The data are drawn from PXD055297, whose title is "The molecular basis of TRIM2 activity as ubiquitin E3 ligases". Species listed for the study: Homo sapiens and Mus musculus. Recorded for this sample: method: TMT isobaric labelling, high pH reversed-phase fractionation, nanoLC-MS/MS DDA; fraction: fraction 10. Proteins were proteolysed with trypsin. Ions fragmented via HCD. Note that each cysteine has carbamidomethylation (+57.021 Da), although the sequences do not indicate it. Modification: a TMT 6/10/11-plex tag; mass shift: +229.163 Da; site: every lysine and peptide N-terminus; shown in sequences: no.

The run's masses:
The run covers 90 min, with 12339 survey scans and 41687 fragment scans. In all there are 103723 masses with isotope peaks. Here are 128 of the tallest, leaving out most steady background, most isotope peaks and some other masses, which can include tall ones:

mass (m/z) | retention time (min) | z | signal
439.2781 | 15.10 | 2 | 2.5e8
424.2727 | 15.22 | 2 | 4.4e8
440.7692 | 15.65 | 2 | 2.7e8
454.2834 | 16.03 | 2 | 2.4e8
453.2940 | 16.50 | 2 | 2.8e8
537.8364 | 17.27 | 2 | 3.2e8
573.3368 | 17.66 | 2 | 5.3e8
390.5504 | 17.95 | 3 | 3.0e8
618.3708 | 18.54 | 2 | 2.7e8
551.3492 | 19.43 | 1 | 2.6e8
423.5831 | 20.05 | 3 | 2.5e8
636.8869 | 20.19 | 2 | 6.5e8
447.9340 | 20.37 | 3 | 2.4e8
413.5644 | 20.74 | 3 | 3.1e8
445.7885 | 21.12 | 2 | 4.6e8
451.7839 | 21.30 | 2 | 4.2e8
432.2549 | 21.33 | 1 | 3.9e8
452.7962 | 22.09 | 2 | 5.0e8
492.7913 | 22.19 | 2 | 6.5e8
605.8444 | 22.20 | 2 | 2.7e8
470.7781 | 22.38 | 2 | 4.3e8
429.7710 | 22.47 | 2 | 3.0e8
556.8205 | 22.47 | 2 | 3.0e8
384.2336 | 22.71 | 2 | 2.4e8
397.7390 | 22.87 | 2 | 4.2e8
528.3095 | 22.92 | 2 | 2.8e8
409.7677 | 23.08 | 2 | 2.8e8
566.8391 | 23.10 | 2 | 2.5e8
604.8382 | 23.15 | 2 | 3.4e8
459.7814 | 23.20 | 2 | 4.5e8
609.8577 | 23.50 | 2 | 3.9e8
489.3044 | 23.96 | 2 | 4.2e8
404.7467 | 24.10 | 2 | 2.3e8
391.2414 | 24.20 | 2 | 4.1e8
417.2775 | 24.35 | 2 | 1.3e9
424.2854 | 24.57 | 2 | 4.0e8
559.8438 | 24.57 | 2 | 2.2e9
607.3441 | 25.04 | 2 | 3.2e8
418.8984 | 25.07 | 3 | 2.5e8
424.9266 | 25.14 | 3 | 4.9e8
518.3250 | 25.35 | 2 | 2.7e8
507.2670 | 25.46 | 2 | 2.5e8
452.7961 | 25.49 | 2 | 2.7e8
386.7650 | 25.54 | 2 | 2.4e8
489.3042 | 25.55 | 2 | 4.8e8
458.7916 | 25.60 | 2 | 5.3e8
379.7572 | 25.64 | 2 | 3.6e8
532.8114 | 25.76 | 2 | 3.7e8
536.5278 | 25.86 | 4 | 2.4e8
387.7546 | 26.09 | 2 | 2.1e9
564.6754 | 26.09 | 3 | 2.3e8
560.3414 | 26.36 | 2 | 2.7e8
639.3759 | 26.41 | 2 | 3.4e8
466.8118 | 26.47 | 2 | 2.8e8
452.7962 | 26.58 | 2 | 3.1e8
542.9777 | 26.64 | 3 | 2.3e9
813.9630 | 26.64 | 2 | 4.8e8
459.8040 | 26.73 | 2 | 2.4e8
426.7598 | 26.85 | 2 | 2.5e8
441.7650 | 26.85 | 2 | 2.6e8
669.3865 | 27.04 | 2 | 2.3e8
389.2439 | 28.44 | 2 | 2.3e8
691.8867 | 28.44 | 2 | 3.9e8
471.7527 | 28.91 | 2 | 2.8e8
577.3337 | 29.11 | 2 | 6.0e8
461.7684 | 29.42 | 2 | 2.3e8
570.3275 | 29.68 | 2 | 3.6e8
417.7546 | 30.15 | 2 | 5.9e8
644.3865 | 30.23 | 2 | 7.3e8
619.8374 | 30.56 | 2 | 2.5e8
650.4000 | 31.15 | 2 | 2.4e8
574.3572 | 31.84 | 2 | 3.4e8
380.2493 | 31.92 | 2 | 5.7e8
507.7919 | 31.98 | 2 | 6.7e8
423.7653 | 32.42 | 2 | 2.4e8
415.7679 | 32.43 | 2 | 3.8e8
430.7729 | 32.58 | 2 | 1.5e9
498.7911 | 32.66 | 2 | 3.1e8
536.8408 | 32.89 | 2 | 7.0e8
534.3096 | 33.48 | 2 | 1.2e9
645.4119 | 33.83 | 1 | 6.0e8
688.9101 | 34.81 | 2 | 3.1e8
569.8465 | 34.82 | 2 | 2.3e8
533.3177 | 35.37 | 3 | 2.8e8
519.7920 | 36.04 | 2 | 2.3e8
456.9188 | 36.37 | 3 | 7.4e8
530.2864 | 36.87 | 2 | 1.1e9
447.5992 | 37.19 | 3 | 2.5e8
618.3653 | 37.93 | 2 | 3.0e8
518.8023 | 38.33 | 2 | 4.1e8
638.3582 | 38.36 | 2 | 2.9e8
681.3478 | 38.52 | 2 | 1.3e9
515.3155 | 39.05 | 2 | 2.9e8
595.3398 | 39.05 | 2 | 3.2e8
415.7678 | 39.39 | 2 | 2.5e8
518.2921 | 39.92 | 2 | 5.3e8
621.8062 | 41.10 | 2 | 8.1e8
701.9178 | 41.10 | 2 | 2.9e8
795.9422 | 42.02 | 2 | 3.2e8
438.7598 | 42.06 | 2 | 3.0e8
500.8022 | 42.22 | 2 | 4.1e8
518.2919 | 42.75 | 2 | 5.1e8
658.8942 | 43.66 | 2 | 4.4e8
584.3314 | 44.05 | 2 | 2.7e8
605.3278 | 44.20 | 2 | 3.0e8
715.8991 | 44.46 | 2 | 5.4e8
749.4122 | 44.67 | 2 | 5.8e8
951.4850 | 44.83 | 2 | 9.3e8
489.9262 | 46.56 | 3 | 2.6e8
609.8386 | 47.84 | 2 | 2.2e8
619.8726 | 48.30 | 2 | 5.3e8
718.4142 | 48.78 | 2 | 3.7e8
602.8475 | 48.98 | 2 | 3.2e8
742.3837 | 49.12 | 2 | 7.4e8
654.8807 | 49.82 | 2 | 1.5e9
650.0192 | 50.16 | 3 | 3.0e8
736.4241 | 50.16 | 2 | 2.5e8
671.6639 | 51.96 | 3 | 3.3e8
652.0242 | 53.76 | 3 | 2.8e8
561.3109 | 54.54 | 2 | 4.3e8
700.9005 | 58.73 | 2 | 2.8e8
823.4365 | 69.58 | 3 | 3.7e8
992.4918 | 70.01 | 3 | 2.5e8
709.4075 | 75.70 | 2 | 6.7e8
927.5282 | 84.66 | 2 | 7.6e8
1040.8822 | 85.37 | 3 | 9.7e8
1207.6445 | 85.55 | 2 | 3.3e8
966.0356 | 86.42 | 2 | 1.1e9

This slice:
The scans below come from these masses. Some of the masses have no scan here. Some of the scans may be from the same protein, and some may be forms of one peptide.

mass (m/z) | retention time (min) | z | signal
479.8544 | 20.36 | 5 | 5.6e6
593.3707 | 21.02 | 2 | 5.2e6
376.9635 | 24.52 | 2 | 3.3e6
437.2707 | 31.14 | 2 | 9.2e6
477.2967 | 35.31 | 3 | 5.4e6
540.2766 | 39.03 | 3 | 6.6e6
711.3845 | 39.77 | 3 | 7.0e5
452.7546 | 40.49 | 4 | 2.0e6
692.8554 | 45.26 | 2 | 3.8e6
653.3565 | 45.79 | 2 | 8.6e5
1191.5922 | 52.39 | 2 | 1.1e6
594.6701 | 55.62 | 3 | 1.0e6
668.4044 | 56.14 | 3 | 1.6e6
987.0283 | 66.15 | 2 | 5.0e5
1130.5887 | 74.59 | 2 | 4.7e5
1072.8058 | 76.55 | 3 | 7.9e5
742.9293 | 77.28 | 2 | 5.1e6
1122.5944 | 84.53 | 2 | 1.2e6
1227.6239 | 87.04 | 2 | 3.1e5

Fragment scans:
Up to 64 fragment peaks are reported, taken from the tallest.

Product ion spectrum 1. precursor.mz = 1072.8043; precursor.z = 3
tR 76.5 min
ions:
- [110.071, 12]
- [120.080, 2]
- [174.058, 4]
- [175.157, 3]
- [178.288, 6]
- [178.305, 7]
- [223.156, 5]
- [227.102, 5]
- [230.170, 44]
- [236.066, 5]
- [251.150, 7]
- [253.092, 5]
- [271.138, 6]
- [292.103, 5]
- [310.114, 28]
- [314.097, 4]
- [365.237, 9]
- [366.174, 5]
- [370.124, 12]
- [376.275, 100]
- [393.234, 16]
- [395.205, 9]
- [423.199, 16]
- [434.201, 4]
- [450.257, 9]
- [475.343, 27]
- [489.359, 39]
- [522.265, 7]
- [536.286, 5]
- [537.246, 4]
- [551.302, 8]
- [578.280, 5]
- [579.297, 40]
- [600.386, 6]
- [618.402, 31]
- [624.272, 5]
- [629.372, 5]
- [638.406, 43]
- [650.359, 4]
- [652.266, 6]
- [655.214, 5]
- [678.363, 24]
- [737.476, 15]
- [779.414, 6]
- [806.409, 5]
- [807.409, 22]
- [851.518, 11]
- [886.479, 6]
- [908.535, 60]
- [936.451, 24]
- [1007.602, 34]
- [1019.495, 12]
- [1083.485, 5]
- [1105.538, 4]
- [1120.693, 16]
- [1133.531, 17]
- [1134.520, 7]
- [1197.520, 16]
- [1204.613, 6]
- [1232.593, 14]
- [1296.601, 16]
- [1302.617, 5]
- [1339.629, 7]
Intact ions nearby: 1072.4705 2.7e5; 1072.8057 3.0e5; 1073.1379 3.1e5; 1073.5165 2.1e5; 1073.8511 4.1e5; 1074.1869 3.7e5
Marked peaks: none
Sequences that fit: unassigned

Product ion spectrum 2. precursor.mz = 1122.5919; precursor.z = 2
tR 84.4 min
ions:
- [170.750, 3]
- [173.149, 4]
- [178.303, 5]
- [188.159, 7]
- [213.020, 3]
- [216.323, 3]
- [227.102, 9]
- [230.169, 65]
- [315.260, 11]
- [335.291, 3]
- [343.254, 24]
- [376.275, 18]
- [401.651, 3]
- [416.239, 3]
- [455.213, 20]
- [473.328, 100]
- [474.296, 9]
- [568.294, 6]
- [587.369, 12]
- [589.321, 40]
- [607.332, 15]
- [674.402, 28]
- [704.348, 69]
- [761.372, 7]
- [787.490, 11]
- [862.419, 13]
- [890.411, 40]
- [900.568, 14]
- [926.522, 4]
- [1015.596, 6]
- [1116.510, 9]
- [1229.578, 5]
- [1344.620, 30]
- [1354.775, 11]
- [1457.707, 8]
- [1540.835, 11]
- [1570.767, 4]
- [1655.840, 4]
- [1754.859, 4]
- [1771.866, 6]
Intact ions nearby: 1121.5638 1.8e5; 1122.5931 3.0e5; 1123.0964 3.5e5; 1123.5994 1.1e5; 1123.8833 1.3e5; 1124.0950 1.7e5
Marked peaks:
y1 +K 376.275
y2 +P 473.328
y3 +N 587.369
y4 +S 674.402
y5 +I 787.490
y6 +I 900.568
y7 +D 1015.596
y10 +PEL 1354.775
y12 +GE 1540.835
b1 +L 343.254
b2 +M 474.296
b3 +D 589.321
b4 +N[Deamidated] 704.348
b5 +G 761.372
b6 +E 890.411
b8 +PE 1116.510
b9 +L 1229.578
b10 +D 1344.620
b11 +I 1457.707
b12 +I 1570.767
b14 +SN 1771.866
b14-NH3 1754.859
a1 315.260
a6 862.419
int EP 227.102
int PELD 455.213
int PELDI 568.294
tag ion 230.169
Sequences that fit: {"LMDN[Deamidated]GEPELDIISNPK": "99%"}
From: ATPase MORC2A (Morc2a, Q69ZX6)

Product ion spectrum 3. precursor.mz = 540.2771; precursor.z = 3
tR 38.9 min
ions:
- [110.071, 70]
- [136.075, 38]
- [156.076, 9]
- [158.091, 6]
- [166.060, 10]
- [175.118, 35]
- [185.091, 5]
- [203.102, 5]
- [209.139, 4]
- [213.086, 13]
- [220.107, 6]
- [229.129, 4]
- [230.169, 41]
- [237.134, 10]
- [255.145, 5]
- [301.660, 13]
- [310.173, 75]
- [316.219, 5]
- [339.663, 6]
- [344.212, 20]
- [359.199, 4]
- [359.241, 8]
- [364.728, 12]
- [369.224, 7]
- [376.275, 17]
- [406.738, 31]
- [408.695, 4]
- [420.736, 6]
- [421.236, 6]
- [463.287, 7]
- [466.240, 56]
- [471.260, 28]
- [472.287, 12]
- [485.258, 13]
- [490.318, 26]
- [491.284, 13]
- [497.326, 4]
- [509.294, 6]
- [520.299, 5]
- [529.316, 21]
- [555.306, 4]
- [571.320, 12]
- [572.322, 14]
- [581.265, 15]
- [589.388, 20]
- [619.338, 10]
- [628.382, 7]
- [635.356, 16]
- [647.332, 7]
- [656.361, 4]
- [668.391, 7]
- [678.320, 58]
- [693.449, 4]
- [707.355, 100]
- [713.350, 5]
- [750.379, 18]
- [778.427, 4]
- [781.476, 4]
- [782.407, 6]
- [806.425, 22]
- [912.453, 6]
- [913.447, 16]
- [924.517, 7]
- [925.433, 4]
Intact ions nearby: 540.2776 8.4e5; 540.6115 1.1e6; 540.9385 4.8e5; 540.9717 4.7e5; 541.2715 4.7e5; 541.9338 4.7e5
Marked peaks: none
Sequences that fit: unidentified

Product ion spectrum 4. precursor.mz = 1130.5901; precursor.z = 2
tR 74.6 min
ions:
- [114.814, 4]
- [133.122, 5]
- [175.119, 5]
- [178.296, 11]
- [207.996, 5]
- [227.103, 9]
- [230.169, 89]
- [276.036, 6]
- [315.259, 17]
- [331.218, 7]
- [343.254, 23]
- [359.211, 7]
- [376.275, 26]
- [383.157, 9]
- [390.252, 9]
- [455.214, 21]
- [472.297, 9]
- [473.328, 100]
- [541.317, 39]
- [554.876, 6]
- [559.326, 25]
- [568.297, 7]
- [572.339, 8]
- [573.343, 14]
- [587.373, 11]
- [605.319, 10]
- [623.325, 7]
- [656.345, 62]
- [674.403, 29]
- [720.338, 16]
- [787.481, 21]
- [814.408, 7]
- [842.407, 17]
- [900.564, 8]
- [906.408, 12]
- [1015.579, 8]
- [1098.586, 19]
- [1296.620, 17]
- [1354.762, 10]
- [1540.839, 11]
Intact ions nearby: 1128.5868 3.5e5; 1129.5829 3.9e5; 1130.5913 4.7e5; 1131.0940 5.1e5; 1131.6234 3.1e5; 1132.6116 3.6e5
Relative to scan 2, the neutral mass is about 16.00 Da heavier. Recurring here: that scan's y2, y3, y4, y5, y6, y7, y10 and y12. Shifted by that mass: that scan's b3 to 605.319, b4 to 720.338, b6 to 906.408.
Marked peaks:
y1 +K 376.275
y2 +P 473.328
y3 +N 587.373
y4 +S 674.403
y5 +I 787.481
y6 +I 900.564
y7 +D 1015.579
y10 +PEL 1354.762
y12 +GE 1540.839
b1 +L 343.254
b3 +M[Oxidation]D 605.319
b4 +N[Deamidated] 720.338
b6 +GE 906.408
b3-CH4SO 541.317
b4-CH4SO 656.345
b6-CH4SO 842.407
b10-CH4SO 1296.620
a1 315.259
prec-CH4SO^2 1098.586
int EP 227.103
int PELD 455.214
int PELDI 568.297
tag ion 230.169
Sequences that fit: {"LM[Oxidation]DN[Deamidated]GEPELDIISNPK": "90%"}
From: ATPase MORC2A (Morc2a, Q69ZX6)

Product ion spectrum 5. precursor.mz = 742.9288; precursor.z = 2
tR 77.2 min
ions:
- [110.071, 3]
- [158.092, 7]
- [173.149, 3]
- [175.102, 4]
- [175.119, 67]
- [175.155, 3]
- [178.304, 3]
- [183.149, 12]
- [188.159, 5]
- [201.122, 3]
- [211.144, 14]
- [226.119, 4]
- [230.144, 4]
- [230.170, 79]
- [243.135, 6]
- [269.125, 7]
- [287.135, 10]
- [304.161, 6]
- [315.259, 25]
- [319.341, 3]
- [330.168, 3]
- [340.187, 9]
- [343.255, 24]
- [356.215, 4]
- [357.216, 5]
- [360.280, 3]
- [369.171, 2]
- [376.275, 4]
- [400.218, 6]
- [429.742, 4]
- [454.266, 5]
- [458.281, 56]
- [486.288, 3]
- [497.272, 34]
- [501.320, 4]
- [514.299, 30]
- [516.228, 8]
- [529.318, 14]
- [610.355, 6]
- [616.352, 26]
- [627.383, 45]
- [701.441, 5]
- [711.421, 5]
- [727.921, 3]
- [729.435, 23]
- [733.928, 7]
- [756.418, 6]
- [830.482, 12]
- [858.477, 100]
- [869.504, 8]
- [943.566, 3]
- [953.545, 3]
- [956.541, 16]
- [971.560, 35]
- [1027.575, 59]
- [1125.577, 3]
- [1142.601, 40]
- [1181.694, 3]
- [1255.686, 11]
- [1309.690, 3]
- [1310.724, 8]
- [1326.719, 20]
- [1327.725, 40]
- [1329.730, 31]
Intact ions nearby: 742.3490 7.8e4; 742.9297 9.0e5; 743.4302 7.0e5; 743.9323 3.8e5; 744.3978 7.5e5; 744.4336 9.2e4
Marked peaks:
y1 +R 175.119
y2 +E 304.161
y4 +PL 514.299
y5 +I 627.383
y6 +E 756.418
y7 +L 869.504
y8 +S 956.541
y9 +A 1027.575
y10 +D 1142.601
b1 +I 343.255
b2 +D 458.281
b3 +A 529.318
b4 +S 616.352
b5 +L 729.435
b6 +E 858.477
b7 +I 971.560
b9 +PL 1181.694
y1-NH3 158.092
y2-NH3 287.135
y3-NH3 400.218
y4-NH3 497.272
y5-NH3 610.355
y10-NH3 1125.577
b5-H2O 711.421
b7-H2O 953.545
a1 315.259
a3 501.320
a5 701.441
a6 830.482
a7 943.566
prec-H2O^2 733.928
int IP-CO 183.149
int SL 201.122
int IP 211.144
int LE 243.135
int SLE 330.168
int EIP 340.187
int LEI 356.215
tag ion 230.170
Sequences that fit: {"IDASLEIPLER": "99%"}
From: Integrator complex subunit 13 (IntS13, Q8QZV7)

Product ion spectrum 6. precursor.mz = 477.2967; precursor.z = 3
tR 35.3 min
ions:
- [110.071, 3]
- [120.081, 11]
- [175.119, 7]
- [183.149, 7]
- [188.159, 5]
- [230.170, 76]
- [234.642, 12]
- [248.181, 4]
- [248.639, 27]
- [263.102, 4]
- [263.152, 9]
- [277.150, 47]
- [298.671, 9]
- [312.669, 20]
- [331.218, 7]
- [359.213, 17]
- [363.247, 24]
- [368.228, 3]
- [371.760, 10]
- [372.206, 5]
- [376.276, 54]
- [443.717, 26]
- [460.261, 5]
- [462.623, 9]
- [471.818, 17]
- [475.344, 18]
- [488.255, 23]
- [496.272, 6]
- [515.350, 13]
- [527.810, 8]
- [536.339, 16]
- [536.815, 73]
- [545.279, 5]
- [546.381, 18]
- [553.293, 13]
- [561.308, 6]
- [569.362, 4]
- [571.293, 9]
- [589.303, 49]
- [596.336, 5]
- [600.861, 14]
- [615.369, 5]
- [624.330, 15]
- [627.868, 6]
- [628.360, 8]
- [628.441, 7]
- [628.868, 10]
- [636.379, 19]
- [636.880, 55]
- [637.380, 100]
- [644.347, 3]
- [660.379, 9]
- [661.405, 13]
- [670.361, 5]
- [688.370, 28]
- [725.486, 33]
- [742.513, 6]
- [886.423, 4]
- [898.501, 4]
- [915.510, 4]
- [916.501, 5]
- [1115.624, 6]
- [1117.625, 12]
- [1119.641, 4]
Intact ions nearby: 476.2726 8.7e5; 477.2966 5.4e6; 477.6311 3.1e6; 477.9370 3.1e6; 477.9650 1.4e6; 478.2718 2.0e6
Marked peaks:
y1 +K 376.276
y4 +PLR 742.513
y4^2 371.760
y6^2 +TV 471.818
y7^2 +E 536.339
b1 +E 359.213
b2 +E 488.255
b3 +T 589.303
b4 +V 688.370
b6 +PL 898.501
b7^2 +R 527.810
y2-NH3 515.350
y3-NH3 628.441
y4-NH3 725.486
y4-NH3^2 363.247
b3-H2O 571.293
b4-H2O 670.361
a1 331.218
a2 460.261
a3 561.308
a4 660.379
tag ion 230.170
Sequences that fit: {"EETVPLRK": "99%"}
From: Proteasome subunit beta type-1 (Psmb1, O09061)
Probably mixed in: EHGAFDAVK (3+, m/z 477.94): y2 475.344, b2 496.272, y3 546.381, b3 553.293, b4 624.330, y4 661.405, b6 886.423

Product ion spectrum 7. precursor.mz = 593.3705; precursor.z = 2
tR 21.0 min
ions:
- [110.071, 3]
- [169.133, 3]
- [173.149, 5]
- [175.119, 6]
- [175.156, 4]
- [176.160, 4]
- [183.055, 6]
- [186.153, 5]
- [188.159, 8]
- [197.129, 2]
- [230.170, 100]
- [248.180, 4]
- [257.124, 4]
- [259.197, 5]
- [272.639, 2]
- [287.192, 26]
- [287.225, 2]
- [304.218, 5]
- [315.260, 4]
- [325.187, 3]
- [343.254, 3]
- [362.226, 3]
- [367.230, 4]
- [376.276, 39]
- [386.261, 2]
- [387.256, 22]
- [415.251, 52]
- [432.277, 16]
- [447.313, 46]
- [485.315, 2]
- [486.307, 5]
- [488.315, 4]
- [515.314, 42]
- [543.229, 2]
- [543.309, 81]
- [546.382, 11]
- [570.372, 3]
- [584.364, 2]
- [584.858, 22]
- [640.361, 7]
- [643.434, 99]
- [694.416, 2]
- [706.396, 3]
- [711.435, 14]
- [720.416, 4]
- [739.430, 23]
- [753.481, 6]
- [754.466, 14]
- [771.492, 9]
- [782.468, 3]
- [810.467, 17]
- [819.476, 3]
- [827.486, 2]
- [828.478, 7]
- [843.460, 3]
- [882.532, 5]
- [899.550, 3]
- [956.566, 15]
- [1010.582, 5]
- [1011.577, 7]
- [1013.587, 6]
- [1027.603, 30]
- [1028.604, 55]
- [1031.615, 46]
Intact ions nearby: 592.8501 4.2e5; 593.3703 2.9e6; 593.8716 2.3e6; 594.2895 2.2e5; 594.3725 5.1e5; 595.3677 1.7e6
Marked peaks:
y1 +K 376.276
y2 +A 447.313
y3 +V 546.382
y4 +P 643.434
y5 +Q 771.492
y6 +Q 899.550
b1 +G 287.192
b2 +Q 415.251
b3 +Q 543.309
b4 +P 640.361
b5 +V 739.430
b6 +A 810.467
y5-NH3 754.466
y6-NH3 882.532
a1 259.197
a2 387.256
a3 515.314
a5 711.435
a6 782.468
prec-H2O^2 584.364
prec-NH3^2 584.858
int PV-CO 169.133
int PV 197.129
int QQ 257.124
int QPV 325.187
tag ion 230.170
Sequences that fit: {"GQQPVAK": "99%"}
From: Epithelial discoidin domain-containing receptor 1 (Ddr1, Q03146)

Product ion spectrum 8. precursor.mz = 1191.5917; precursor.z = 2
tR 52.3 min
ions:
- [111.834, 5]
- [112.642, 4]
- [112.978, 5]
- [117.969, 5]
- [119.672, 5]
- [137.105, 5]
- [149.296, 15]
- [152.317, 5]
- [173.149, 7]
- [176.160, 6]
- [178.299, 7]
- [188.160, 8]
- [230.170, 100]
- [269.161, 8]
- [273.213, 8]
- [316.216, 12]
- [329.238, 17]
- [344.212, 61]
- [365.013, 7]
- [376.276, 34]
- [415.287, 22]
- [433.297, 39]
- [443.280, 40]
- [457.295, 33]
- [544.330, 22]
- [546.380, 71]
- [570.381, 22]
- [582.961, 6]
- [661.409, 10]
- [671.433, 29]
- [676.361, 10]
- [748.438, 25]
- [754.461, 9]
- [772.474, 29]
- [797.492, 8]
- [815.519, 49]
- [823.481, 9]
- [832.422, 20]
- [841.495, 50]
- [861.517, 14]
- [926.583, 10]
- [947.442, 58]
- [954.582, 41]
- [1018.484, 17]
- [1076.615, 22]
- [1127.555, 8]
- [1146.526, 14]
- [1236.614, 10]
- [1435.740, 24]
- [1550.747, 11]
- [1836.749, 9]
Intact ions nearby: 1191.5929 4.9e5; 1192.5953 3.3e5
Marked peaks:
y1 +K 376.276
y2 +G 433.297
y3 +L 546.380
y4 +D 661.409
y5 +S 748.438
y6 +L 861.517
y9 +GGT 1076.615
y12 +AQC 1435.740
y13 +D 1550.747
b1 +N 344.212
b2 +V 443.280
b3 +T 544.330
b5 +CQ 832.422
b6 +D 947.442
b7 +A 1018.484
b8 +Q 1146.526
a1 316.216
a2 415.287
tag ion 230.170
Sequences that fit: {"NVTCQDAQCGGTLSDLGK": "99%"}
From: Vacuolar ATPase assembly protein VMA12 (Vma12, Q5SYH2)

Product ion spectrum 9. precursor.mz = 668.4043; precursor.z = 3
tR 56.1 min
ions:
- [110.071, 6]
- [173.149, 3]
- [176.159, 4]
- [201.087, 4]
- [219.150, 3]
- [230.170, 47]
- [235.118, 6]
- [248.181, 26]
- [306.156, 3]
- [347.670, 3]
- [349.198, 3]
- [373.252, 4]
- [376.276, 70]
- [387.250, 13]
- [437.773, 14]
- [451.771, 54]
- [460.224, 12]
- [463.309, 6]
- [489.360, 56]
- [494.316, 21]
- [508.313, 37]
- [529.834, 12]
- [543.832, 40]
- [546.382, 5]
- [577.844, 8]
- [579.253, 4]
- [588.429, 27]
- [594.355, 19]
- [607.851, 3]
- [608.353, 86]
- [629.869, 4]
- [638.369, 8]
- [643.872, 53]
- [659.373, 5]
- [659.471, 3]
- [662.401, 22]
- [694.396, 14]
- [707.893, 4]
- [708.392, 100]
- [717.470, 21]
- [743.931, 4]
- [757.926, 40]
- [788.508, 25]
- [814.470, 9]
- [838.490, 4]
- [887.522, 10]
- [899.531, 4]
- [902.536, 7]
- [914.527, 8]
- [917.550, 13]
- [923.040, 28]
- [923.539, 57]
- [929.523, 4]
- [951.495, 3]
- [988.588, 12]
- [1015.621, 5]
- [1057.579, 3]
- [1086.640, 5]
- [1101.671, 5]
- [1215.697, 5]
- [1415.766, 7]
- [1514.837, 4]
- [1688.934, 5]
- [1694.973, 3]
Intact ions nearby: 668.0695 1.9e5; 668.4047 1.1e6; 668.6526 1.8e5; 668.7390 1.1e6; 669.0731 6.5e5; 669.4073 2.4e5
Marked peaks:
y1 +K 376.276
y2 +I 489.360
y3 +V 588.429
y4 +E 717.470
y5 +A 788.508
y6 +E 917.550
y7 +A 988.588
y8 +L 1101.671
b3^2 +GKE 387.250
b4 +E 902.536
b4^2 451.771
b5 +L 1015.621
b5^2 508.313
b6^2 +A 543.832
b7 +E 1215.697
b7^2 608.353
b8^2 +A 643.872
b9 +E 1415.766
b9^2 708.392
b10 +V 1514.837
b10^2 757.926
b11^2 +I 814.470
prec-H2O^3 662.401
int AE 201.087
tag ion 230.170
Sequences that fit: {"GKEELAEAEVIK": "99%"}
From: Integrator complex subunit 13 (IntS13, Q8QZV7)

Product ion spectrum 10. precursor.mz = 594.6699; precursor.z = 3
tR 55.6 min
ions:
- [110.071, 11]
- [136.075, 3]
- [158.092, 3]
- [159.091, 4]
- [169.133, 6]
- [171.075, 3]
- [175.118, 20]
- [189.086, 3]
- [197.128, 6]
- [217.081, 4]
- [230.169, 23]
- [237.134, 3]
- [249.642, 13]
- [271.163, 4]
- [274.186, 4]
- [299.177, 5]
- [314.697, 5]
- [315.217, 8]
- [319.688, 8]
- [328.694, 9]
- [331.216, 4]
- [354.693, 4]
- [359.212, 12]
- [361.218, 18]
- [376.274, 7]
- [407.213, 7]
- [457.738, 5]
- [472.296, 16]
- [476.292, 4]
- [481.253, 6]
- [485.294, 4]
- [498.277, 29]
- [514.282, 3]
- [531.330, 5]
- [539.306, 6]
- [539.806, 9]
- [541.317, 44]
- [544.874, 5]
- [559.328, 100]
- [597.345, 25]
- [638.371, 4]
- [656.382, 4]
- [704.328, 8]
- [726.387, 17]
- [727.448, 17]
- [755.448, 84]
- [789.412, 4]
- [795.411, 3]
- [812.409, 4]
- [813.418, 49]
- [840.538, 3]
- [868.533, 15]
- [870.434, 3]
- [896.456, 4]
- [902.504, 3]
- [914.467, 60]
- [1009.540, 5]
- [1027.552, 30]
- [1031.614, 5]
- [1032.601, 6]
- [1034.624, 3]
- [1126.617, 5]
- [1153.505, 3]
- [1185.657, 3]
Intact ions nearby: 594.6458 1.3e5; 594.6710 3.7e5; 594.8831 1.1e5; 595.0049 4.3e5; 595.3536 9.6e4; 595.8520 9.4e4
Marked peaks:
y1 +R 175.118
y2 +V 274.186
y3 +S 361.218
y4 +H 498.277
y4^2 249.642
y5 +V 597.345
y5^2 299.177
y6 +E 726.387
y7 +S 813.418
y7^2 407.213
y8 +T 914.467
y8^2 457.738
y9 +L 1027.552
y9^2 514.282
y10 +V 1126.617
b1 +E 359.212
b2 +L 472.296
b3 +S 559.328
b4 +P 656.382
b5 +V 755.448
b6 +L 868.533
b9 +TSE 1185.657
y1-NH3 158.092
y4-NH3 481.253
y6-H2O^2 354.693
y7-H2O 795.411
y8-H2O 896.456
y9-H2O 1009.540
b3-H2O 541.317
b4-H2O 638.371
a1 331.216
a3 531.330
a6 840.538
int PV-CO 169.133
int TS-H2O 171.075
int TS 189.086
int PV 197.128
int SE 217.081
int VH 237.134
imm. H 110.071
tag ion 230.169
Sequences that fit: {"ELSPVLTSEVHSVR": "99%"}
From: Integrator complex subunit 13 (IntS13, Q8QZV7)

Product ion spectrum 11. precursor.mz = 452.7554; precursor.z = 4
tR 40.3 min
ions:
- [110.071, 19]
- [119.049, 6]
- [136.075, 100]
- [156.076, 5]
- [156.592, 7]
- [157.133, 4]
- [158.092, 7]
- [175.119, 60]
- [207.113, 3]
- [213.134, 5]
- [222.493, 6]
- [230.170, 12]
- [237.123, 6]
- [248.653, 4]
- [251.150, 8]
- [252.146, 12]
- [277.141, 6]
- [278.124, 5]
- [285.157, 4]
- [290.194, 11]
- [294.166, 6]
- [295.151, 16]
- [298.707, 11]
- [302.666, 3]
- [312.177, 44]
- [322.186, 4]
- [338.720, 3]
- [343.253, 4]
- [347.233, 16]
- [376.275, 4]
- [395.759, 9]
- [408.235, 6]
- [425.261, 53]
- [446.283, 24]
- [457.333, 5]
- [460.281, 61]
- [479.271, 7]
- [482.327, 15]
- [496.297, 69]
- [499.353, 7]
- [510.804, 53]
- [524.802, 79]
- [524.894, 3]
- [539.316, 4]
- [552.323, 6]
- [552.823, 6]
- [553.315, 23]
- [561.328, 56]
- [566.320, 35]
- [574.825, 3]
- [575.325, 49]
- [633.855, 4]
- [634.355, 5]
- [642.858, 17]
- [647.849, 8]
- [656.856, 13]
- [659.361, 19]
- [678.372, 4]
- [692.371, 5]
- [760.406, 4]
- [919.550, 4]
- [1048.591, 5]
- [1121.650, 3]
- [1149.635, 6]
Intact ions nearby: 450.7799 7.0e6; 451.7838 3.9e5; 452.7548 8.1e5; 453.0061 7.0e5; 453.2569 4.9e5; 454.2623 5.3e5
Marked peaks:
y1 +R 175.119
y2 +H 312.177
y2^2 156.592
y3 +L 425.261
y3^2 213.134
y4 +A 496.297
y4^2 248.653
y5 +Y 659.361
y6 +T 760.406
b1 +L 343.253
b2 +R 499.353
b3^2 +P 298.707
b4^2 +P 347.233
b5^2 +P 395.759
b6 +E 919.550
b6^2 460.281
b7 +E 1048.591
b7^2 524.802
b8 +T 1149.635
b8^2 575.325
b9^2 +Y 656.856
b10^2 +A 692.371
y1-NH3 158.092
y2-H2O 294.166
y2-NH3 295.151
y3-NH3 408.235
y4-NH3 479.271
b2-NH3 482.327
b3-NH3^2 290.194
b4-NH3^2 338.720
b8-H2O^2 566.320
b9-H2O^2 647.849
a8 1121.650
int LH 251.150
int ALH 322.186
imm. H 110.071
imm. Y 136.075
tag ion 230.170
Sequences that fit: {"LRPPPEETYALHR": "99%"}
From: Atypical kinase COQ8B, mitochondrial (Coq8b, Q566J8)

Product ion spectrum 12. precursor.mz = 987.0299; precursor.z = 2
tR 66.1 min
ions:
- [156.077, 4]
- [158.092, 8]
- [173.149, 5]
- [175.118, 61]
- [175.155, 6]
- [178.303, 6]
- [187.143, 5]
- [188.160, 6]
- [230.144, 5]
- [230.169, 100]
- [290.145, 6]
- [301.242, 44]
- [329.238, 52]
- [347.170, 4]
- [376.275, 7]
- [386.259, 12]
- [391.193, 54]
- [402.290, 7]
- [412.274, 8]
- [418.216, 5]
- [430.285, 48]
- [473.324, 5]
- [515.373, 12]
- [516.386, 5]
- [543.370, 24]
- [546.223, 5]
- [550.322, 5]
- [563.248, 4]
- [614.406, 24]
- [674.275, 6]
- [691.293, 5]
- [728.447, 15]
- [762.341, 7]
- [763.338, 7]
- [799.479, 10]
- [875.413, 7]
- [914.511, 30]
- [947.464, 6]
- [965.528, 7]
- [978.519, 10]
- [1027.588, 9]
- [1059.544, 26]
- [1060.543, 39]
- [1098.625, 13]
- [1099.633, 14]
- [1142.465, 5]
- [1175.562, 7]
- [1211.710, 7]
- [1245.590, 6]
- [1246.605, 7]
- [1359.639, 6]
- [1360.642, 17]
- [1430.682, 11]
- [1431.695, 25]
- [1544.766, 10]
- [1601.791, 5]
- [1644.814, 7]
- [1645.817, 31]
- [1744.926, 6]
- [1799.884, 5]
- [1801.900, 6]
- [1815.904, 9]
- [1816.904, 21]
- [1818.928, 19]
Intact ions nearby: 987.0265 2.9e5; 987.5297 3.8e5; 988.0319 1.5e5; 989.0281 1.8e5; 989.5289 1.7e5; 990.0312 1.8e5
Marked peaks:
y1 +R 175.118
y2 +D 290.145
y3 +T 391.193
y5 +GD 563.248
y6 +Q 691.293
y7 +A 762.341
y8 +L 875.413
y10 +LA 1059.544
y12 +AD 1245.590
y13 +N 1359.639
y14 +A 1430.682
y16 +TI 1644.814
b1 +V 329.238
b2 +T 430.285
b3 +I 543.370
b4 +A 614.406
b5 +N 728.447
b6 +A 799.479
b7 +D 914.511
b8 +L 1027.588
b9 +A 1098.625
b10 +L 1211.710
y1-NH3 158.092
y5-NH3 546.223
y6-NH3 674.275
b2-H2O 412.274
a1 301.242
a2 402.290
a3 515.373
prec-NH3^2 978.519
tag ion 230.169
b9 13C 1099.633
Sequences that fit: {"VTIANADLALAQGDTDR": "99%"}
From: Tetratricopeptide repeat protein 21B (Ttc21b, Q0HA38)

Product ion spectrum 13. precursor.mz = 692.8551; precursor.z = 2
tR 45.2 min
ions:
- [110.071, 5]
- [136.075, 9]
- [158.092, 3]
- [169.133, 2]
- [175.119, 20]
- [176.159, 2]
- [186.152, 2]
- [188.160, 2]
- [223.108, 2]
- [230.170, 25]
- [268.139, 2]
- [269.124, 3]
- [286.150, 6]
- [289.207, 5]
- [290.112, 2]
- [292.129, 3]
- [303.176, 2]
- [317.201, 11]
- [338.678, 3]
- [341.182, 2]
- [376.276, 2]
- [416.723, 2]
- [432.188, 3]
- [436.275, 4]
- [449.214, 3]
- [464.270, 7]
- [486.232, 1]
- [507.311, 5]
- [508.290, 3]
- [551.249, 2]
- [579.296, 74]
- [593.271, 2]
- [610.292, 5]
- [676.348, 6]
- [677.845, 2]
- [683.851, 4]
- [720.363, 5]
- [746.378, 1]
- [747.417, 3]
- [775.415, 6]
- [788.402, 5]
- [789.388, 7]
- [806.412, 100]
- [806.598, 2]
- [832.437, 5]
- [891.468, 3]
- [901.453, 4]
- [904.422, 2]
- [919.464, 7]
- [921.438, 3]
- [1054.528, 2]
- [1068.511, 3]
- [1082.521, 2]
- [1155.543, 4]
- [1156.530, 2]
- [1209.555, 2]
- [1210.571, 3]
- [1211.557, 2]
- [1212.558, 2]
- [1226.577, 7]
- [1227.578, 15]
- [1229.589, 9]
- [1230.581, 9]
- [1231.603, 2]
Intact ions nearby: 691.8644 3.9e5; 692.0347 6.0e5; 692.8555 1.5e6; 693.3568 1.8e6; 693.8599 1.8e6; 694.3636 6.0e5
Marked peaks:
y1 +R 175.119
y2 +Q 303.176
y5 +GSY 610.292
y7 +PV 806.412
y8 +D 921.438
y9 +F 1068.511
b1 +S 317.201
b2 +F 464.270
b3 +D 579.296
b4 +P 676.348
b5 +V 775.415
b6 +G 832.437
b7 +S 919.464
b8 +Y 1082.521
y1-NH3 158.092
y2-NH3 286.150
y3-NH3 449.214
y5-NH3 593.271
y7-H2O 788.402
y7-NH3 789.388
y8-NH3 904.422
b7-H2O 901.453
a1 289.207
a2 436.275
a5 747.417
a7 891.468
prec-H2O^2 683.851
int YQ 292.129
int PVGS 341.182
imm. Y 136.075
tag ion 230.170
Sequences that fit: {"SFDPVGSYQR": "99%"}
From: Proteasome subunit beta type-1 (Psmb1, O09061)

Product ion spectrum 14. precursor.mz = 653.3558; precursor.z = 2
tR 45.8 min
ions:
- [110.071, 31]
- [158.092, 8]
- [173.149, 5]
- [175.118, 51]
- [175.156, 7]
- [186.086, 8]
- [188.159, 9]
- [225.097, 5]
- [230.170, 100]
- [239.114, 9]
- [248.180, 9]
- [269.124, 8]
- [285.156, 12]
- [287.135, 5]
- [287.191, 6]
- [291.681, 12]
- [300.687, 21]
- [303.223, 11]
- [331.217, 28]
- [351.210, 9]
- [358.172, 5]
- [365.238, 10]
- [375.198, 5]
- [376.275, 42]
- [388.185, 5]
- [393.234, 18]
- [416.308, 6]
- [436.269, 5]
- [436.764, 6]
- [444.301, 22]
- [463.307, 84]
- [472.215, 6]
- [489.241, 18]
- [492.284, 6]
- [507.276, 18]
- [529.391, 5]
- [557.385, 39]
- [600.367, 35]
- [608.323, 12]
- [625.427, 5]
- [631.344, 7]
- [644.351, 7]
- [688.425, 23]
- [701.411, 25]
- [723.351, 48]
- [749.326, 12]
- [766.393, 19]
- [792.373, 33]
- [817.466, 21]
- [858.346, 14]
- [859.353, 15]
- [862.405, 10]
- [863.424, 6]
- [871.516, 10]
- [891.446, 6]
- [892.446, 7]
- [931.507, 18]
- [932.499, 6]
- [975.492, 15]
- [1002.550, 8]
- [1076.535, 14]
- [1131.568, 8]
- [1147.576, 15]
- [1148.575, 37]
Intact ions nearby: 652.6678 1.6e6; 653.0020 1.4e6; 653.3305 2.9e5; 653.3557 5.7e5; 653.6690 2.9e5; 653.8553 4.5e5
Marked peaks:
y1 +R 175.118
y3 +AE 375.198
y4 +N 489.241
y6 +ME 749.326
y7 +L 862.405
y8 +L 975.492
b1 +T 331.217
b2 +L 444.301
b3 +L 557.385
b4 +M 688.425
b5 +E 817.466
b6 +N 931.507
b7 +A 1002.550
y1-NH3 158.092
y2-NH3 287.135
y3-NH3 358.172
y4-NH3 472.215
a1 303.223
a2 416.308
a3 529.391
prec-H2O^2 644.351
tag ion 230.170
Sequences that fit: {"TLLMENAER": "99%"}
From: Integrator complex subunit 13 (IntS13, Q8QZV7)

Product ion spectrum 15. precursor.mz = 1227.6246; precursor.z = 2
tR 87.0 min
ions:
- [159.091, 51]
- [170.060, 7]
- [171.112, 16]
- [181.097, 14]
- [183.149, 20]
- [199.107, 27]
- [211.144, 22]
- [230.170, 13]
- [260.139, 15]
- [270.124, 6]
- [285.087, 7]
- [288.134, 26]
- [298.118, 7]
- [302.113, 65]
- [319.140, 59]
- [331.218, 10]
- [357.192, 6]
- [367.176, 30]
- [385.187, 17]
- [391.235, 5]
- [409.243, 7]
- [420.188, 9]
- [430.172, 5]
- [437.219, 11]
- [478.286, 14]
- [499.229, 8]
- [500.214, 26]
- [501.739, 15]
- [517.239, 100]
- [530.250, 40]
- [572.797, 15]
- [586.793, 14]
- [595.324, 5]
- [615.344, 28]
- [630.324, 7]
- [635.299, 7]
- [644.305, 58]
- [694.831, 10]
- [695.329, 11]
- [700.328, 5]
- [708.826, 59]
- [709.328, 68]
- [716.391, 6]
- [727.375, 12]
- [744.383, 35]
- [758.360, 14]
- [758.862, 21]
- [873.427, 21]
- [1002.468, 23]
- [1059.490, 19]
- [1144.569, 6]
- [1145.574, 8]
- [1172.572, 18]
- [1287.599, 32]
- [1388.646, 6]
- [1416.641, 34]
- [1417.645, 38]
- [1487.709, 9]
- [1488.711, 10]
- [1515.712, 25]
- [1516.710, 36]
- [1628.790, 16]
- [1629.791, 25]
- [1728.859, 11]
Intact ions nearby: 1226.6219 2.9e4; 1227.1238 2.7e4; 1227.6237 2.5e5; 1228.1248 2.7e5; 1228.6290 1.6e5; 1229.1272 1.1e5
Marked peaks:
y2 +WN 319.140
y3 +T 420.188
y4 +P 517.239
y5 +L 630.324
y6 +P 727.375
b1 +T 331.218
b2 +F 478.286
b3 +H 615.344
b4 +E 744.383
b5 +E 873.427
b6 +E 1002.468
b7 +G 1059.490
b8 +I 1172.572
b9 +D 1287.599
b9^2 644.305
b10 +E 1416.641
b10^2 708.826
b11 +V 1515.712
b11^2 758.360
b12 +I 1628.790
y2-NH3 302.113
y4-H2O 499.229
y4-NH3 500.214
b9-H2O^2 635.299
a4 716.391
a10 1388.646
a11 1487.709
int GI 171.112
int PT-H2O 181.097
int PL-CO 183.149
int PT 199.107
int PL 211.144
int TW-CO 260.139
int TW-H2O 270.124
int TW 288.134
int PTW-H2O 367.176
int PTW 385.187
int PLPT 409.243
int PLPTW 595.324
imm. W 159.091
tag ion 230.170
b10^2 13C 709.328
b11^2 13C 758.862
b10 13C 1417.645
a11 13C 1488.711
b11 13C 1516.710
b12 13C 1629.791
Sequences that fit: {"TFHEEEGIDEVIVPLPTWN": "99%"}
From: ATPase MORC2A (Morc2a, Q69ZX6) (or a close relative)

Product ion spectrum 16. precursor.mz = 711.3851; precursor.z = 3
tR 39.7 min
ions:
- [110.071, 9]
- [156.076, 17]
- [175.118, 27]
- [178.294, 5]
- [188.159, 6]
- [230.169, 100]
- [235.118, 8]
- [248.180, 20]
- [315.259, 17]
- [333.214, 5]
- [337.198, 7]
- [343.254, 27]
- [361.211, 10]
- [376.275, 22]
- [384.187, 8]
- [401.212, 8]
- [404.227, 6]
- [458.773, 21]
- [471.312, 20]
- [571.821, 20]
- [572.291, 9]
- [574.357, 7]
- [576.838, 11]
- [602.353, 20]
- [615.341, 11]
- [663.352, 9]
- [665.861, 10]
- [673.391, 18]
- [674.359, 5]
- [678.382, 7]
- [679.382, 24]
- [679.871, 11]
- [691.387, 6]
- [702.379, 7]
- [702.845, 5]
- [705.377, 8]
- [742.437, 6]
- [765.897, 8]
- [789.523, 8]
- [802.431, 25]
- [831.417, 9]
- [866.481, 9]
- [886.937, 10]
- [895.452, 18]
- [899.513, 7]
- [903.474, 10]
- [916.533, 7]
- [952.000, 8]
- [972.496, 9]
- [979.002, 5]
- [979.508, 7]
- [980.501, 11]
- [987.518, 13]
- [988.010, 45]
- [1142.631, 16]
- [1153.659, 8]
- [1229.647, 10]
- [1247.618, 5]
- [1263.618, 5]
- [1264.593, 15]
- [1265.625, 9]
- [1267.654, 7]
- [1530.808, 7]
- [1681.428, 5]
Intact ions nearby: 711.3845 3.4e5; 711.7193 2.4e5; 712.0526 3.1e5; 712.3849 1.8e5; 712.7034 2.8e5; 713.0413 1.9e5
Marked peaks:
y1 +R 175.118
y3 +PE 401.212
y6 +GTK 916.533
y6^2 458.773
y8 +PE 1142.631
y8^2 571.821
y9 +S 1229.647
y9^2 615.341
y10^2 +T 665.861
y12 +AE 1530.808
y12^2 765.897
y13^2 +M 831.417
y14^2 +Q 895.452
b1 +I 343.254
b2 +Q 471.312
b3 +M 602.353
b4 +A 673.391
b5 +E 802.431
b6 +T 903.474
b12^2 866.481
b14^2 +PE 979.508
y3-NH3 384.187
y6-NH3 899.513
y14-NH3^2 886.937
b7-H2O 972.496
a1 315.259
a3 574.357
prec-H2O^3 705.377
tag ion 230.169
Sequences that fit: {"IQMAETSPEGTKPER": "99%"}
From: ATPase MORC2A (Morc2a, Q69ZX6) (or a close relative)

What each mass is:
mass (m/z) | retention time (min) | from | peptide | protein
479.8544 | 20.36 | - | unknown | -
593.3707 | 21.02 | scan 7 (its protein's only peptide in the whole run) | GQQPVAK | Ddr1 (rests on one peptide)
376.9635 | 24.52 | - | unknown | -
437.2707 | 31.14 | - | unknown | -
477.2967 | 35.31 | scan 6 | EETVPLRK | Psmb1
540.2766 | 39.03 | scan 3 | unknown | -
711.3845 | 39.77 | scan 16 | IQMAETSPEGTKPER | Morc2a (or a close relative)
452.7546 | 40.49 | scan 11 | LRPPPEETYALHR | Coq8b
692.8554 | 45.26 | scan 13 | SFDPVGSYQR | Psmb1
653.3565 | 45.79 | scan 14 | TLLMENAER | IntS13
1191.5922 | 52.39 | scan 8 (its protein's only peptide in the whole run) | NVTCQDAQCGGTLSDLGK | Vma12 (rests on one peptide)
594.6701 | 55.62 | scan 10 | ELSPVLTSEVHSVR | IntS13
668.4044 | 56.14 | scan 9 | GKEELAEAEVIK | IntS13
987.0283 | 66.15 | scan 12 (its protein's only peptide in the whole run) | VTIANADLALAQGDTDR | Ttc21b (rests on one peptide)
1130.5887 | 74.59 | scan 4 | LM[Oxidation]DN[Deamidated]GEPELDIISNPK | Morc2a
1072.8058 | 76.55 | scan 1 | unknown | -
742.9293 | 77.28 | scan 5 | IDASLEIPLER | IntS13
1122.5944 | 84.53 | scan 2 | LMDN[Deamidated]GEPELDIISNPK | Morc2a
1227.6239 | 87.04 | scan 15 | TFHEEEGIDEVIVPLPTWN | Morc2a (or a close relative)

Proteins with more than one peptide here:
- Scans 2, 4, 15 and 16: 3 peptides of ATPase MORC2A (Morc2a, Q69ZX6). These scans cover residues 133-151, 206-221 and 223-237 of its 1030 residues. 2 of the peptides could also come from a close relative.
- Scans 5, 9, 10 and 14: 4 peptides of Integrator complex subunit 13 (IntS13, Q8QZV7). These scans cover residues 145-153, 225-238, 437-447 and 610-621 of its 732 residues.
- Scans 6 and 13: 2 peptides of Proteasome subunit beta type-1 (Psmb1, O09061). These scans cover residues 150-159 and 232-239 of its 240 residues.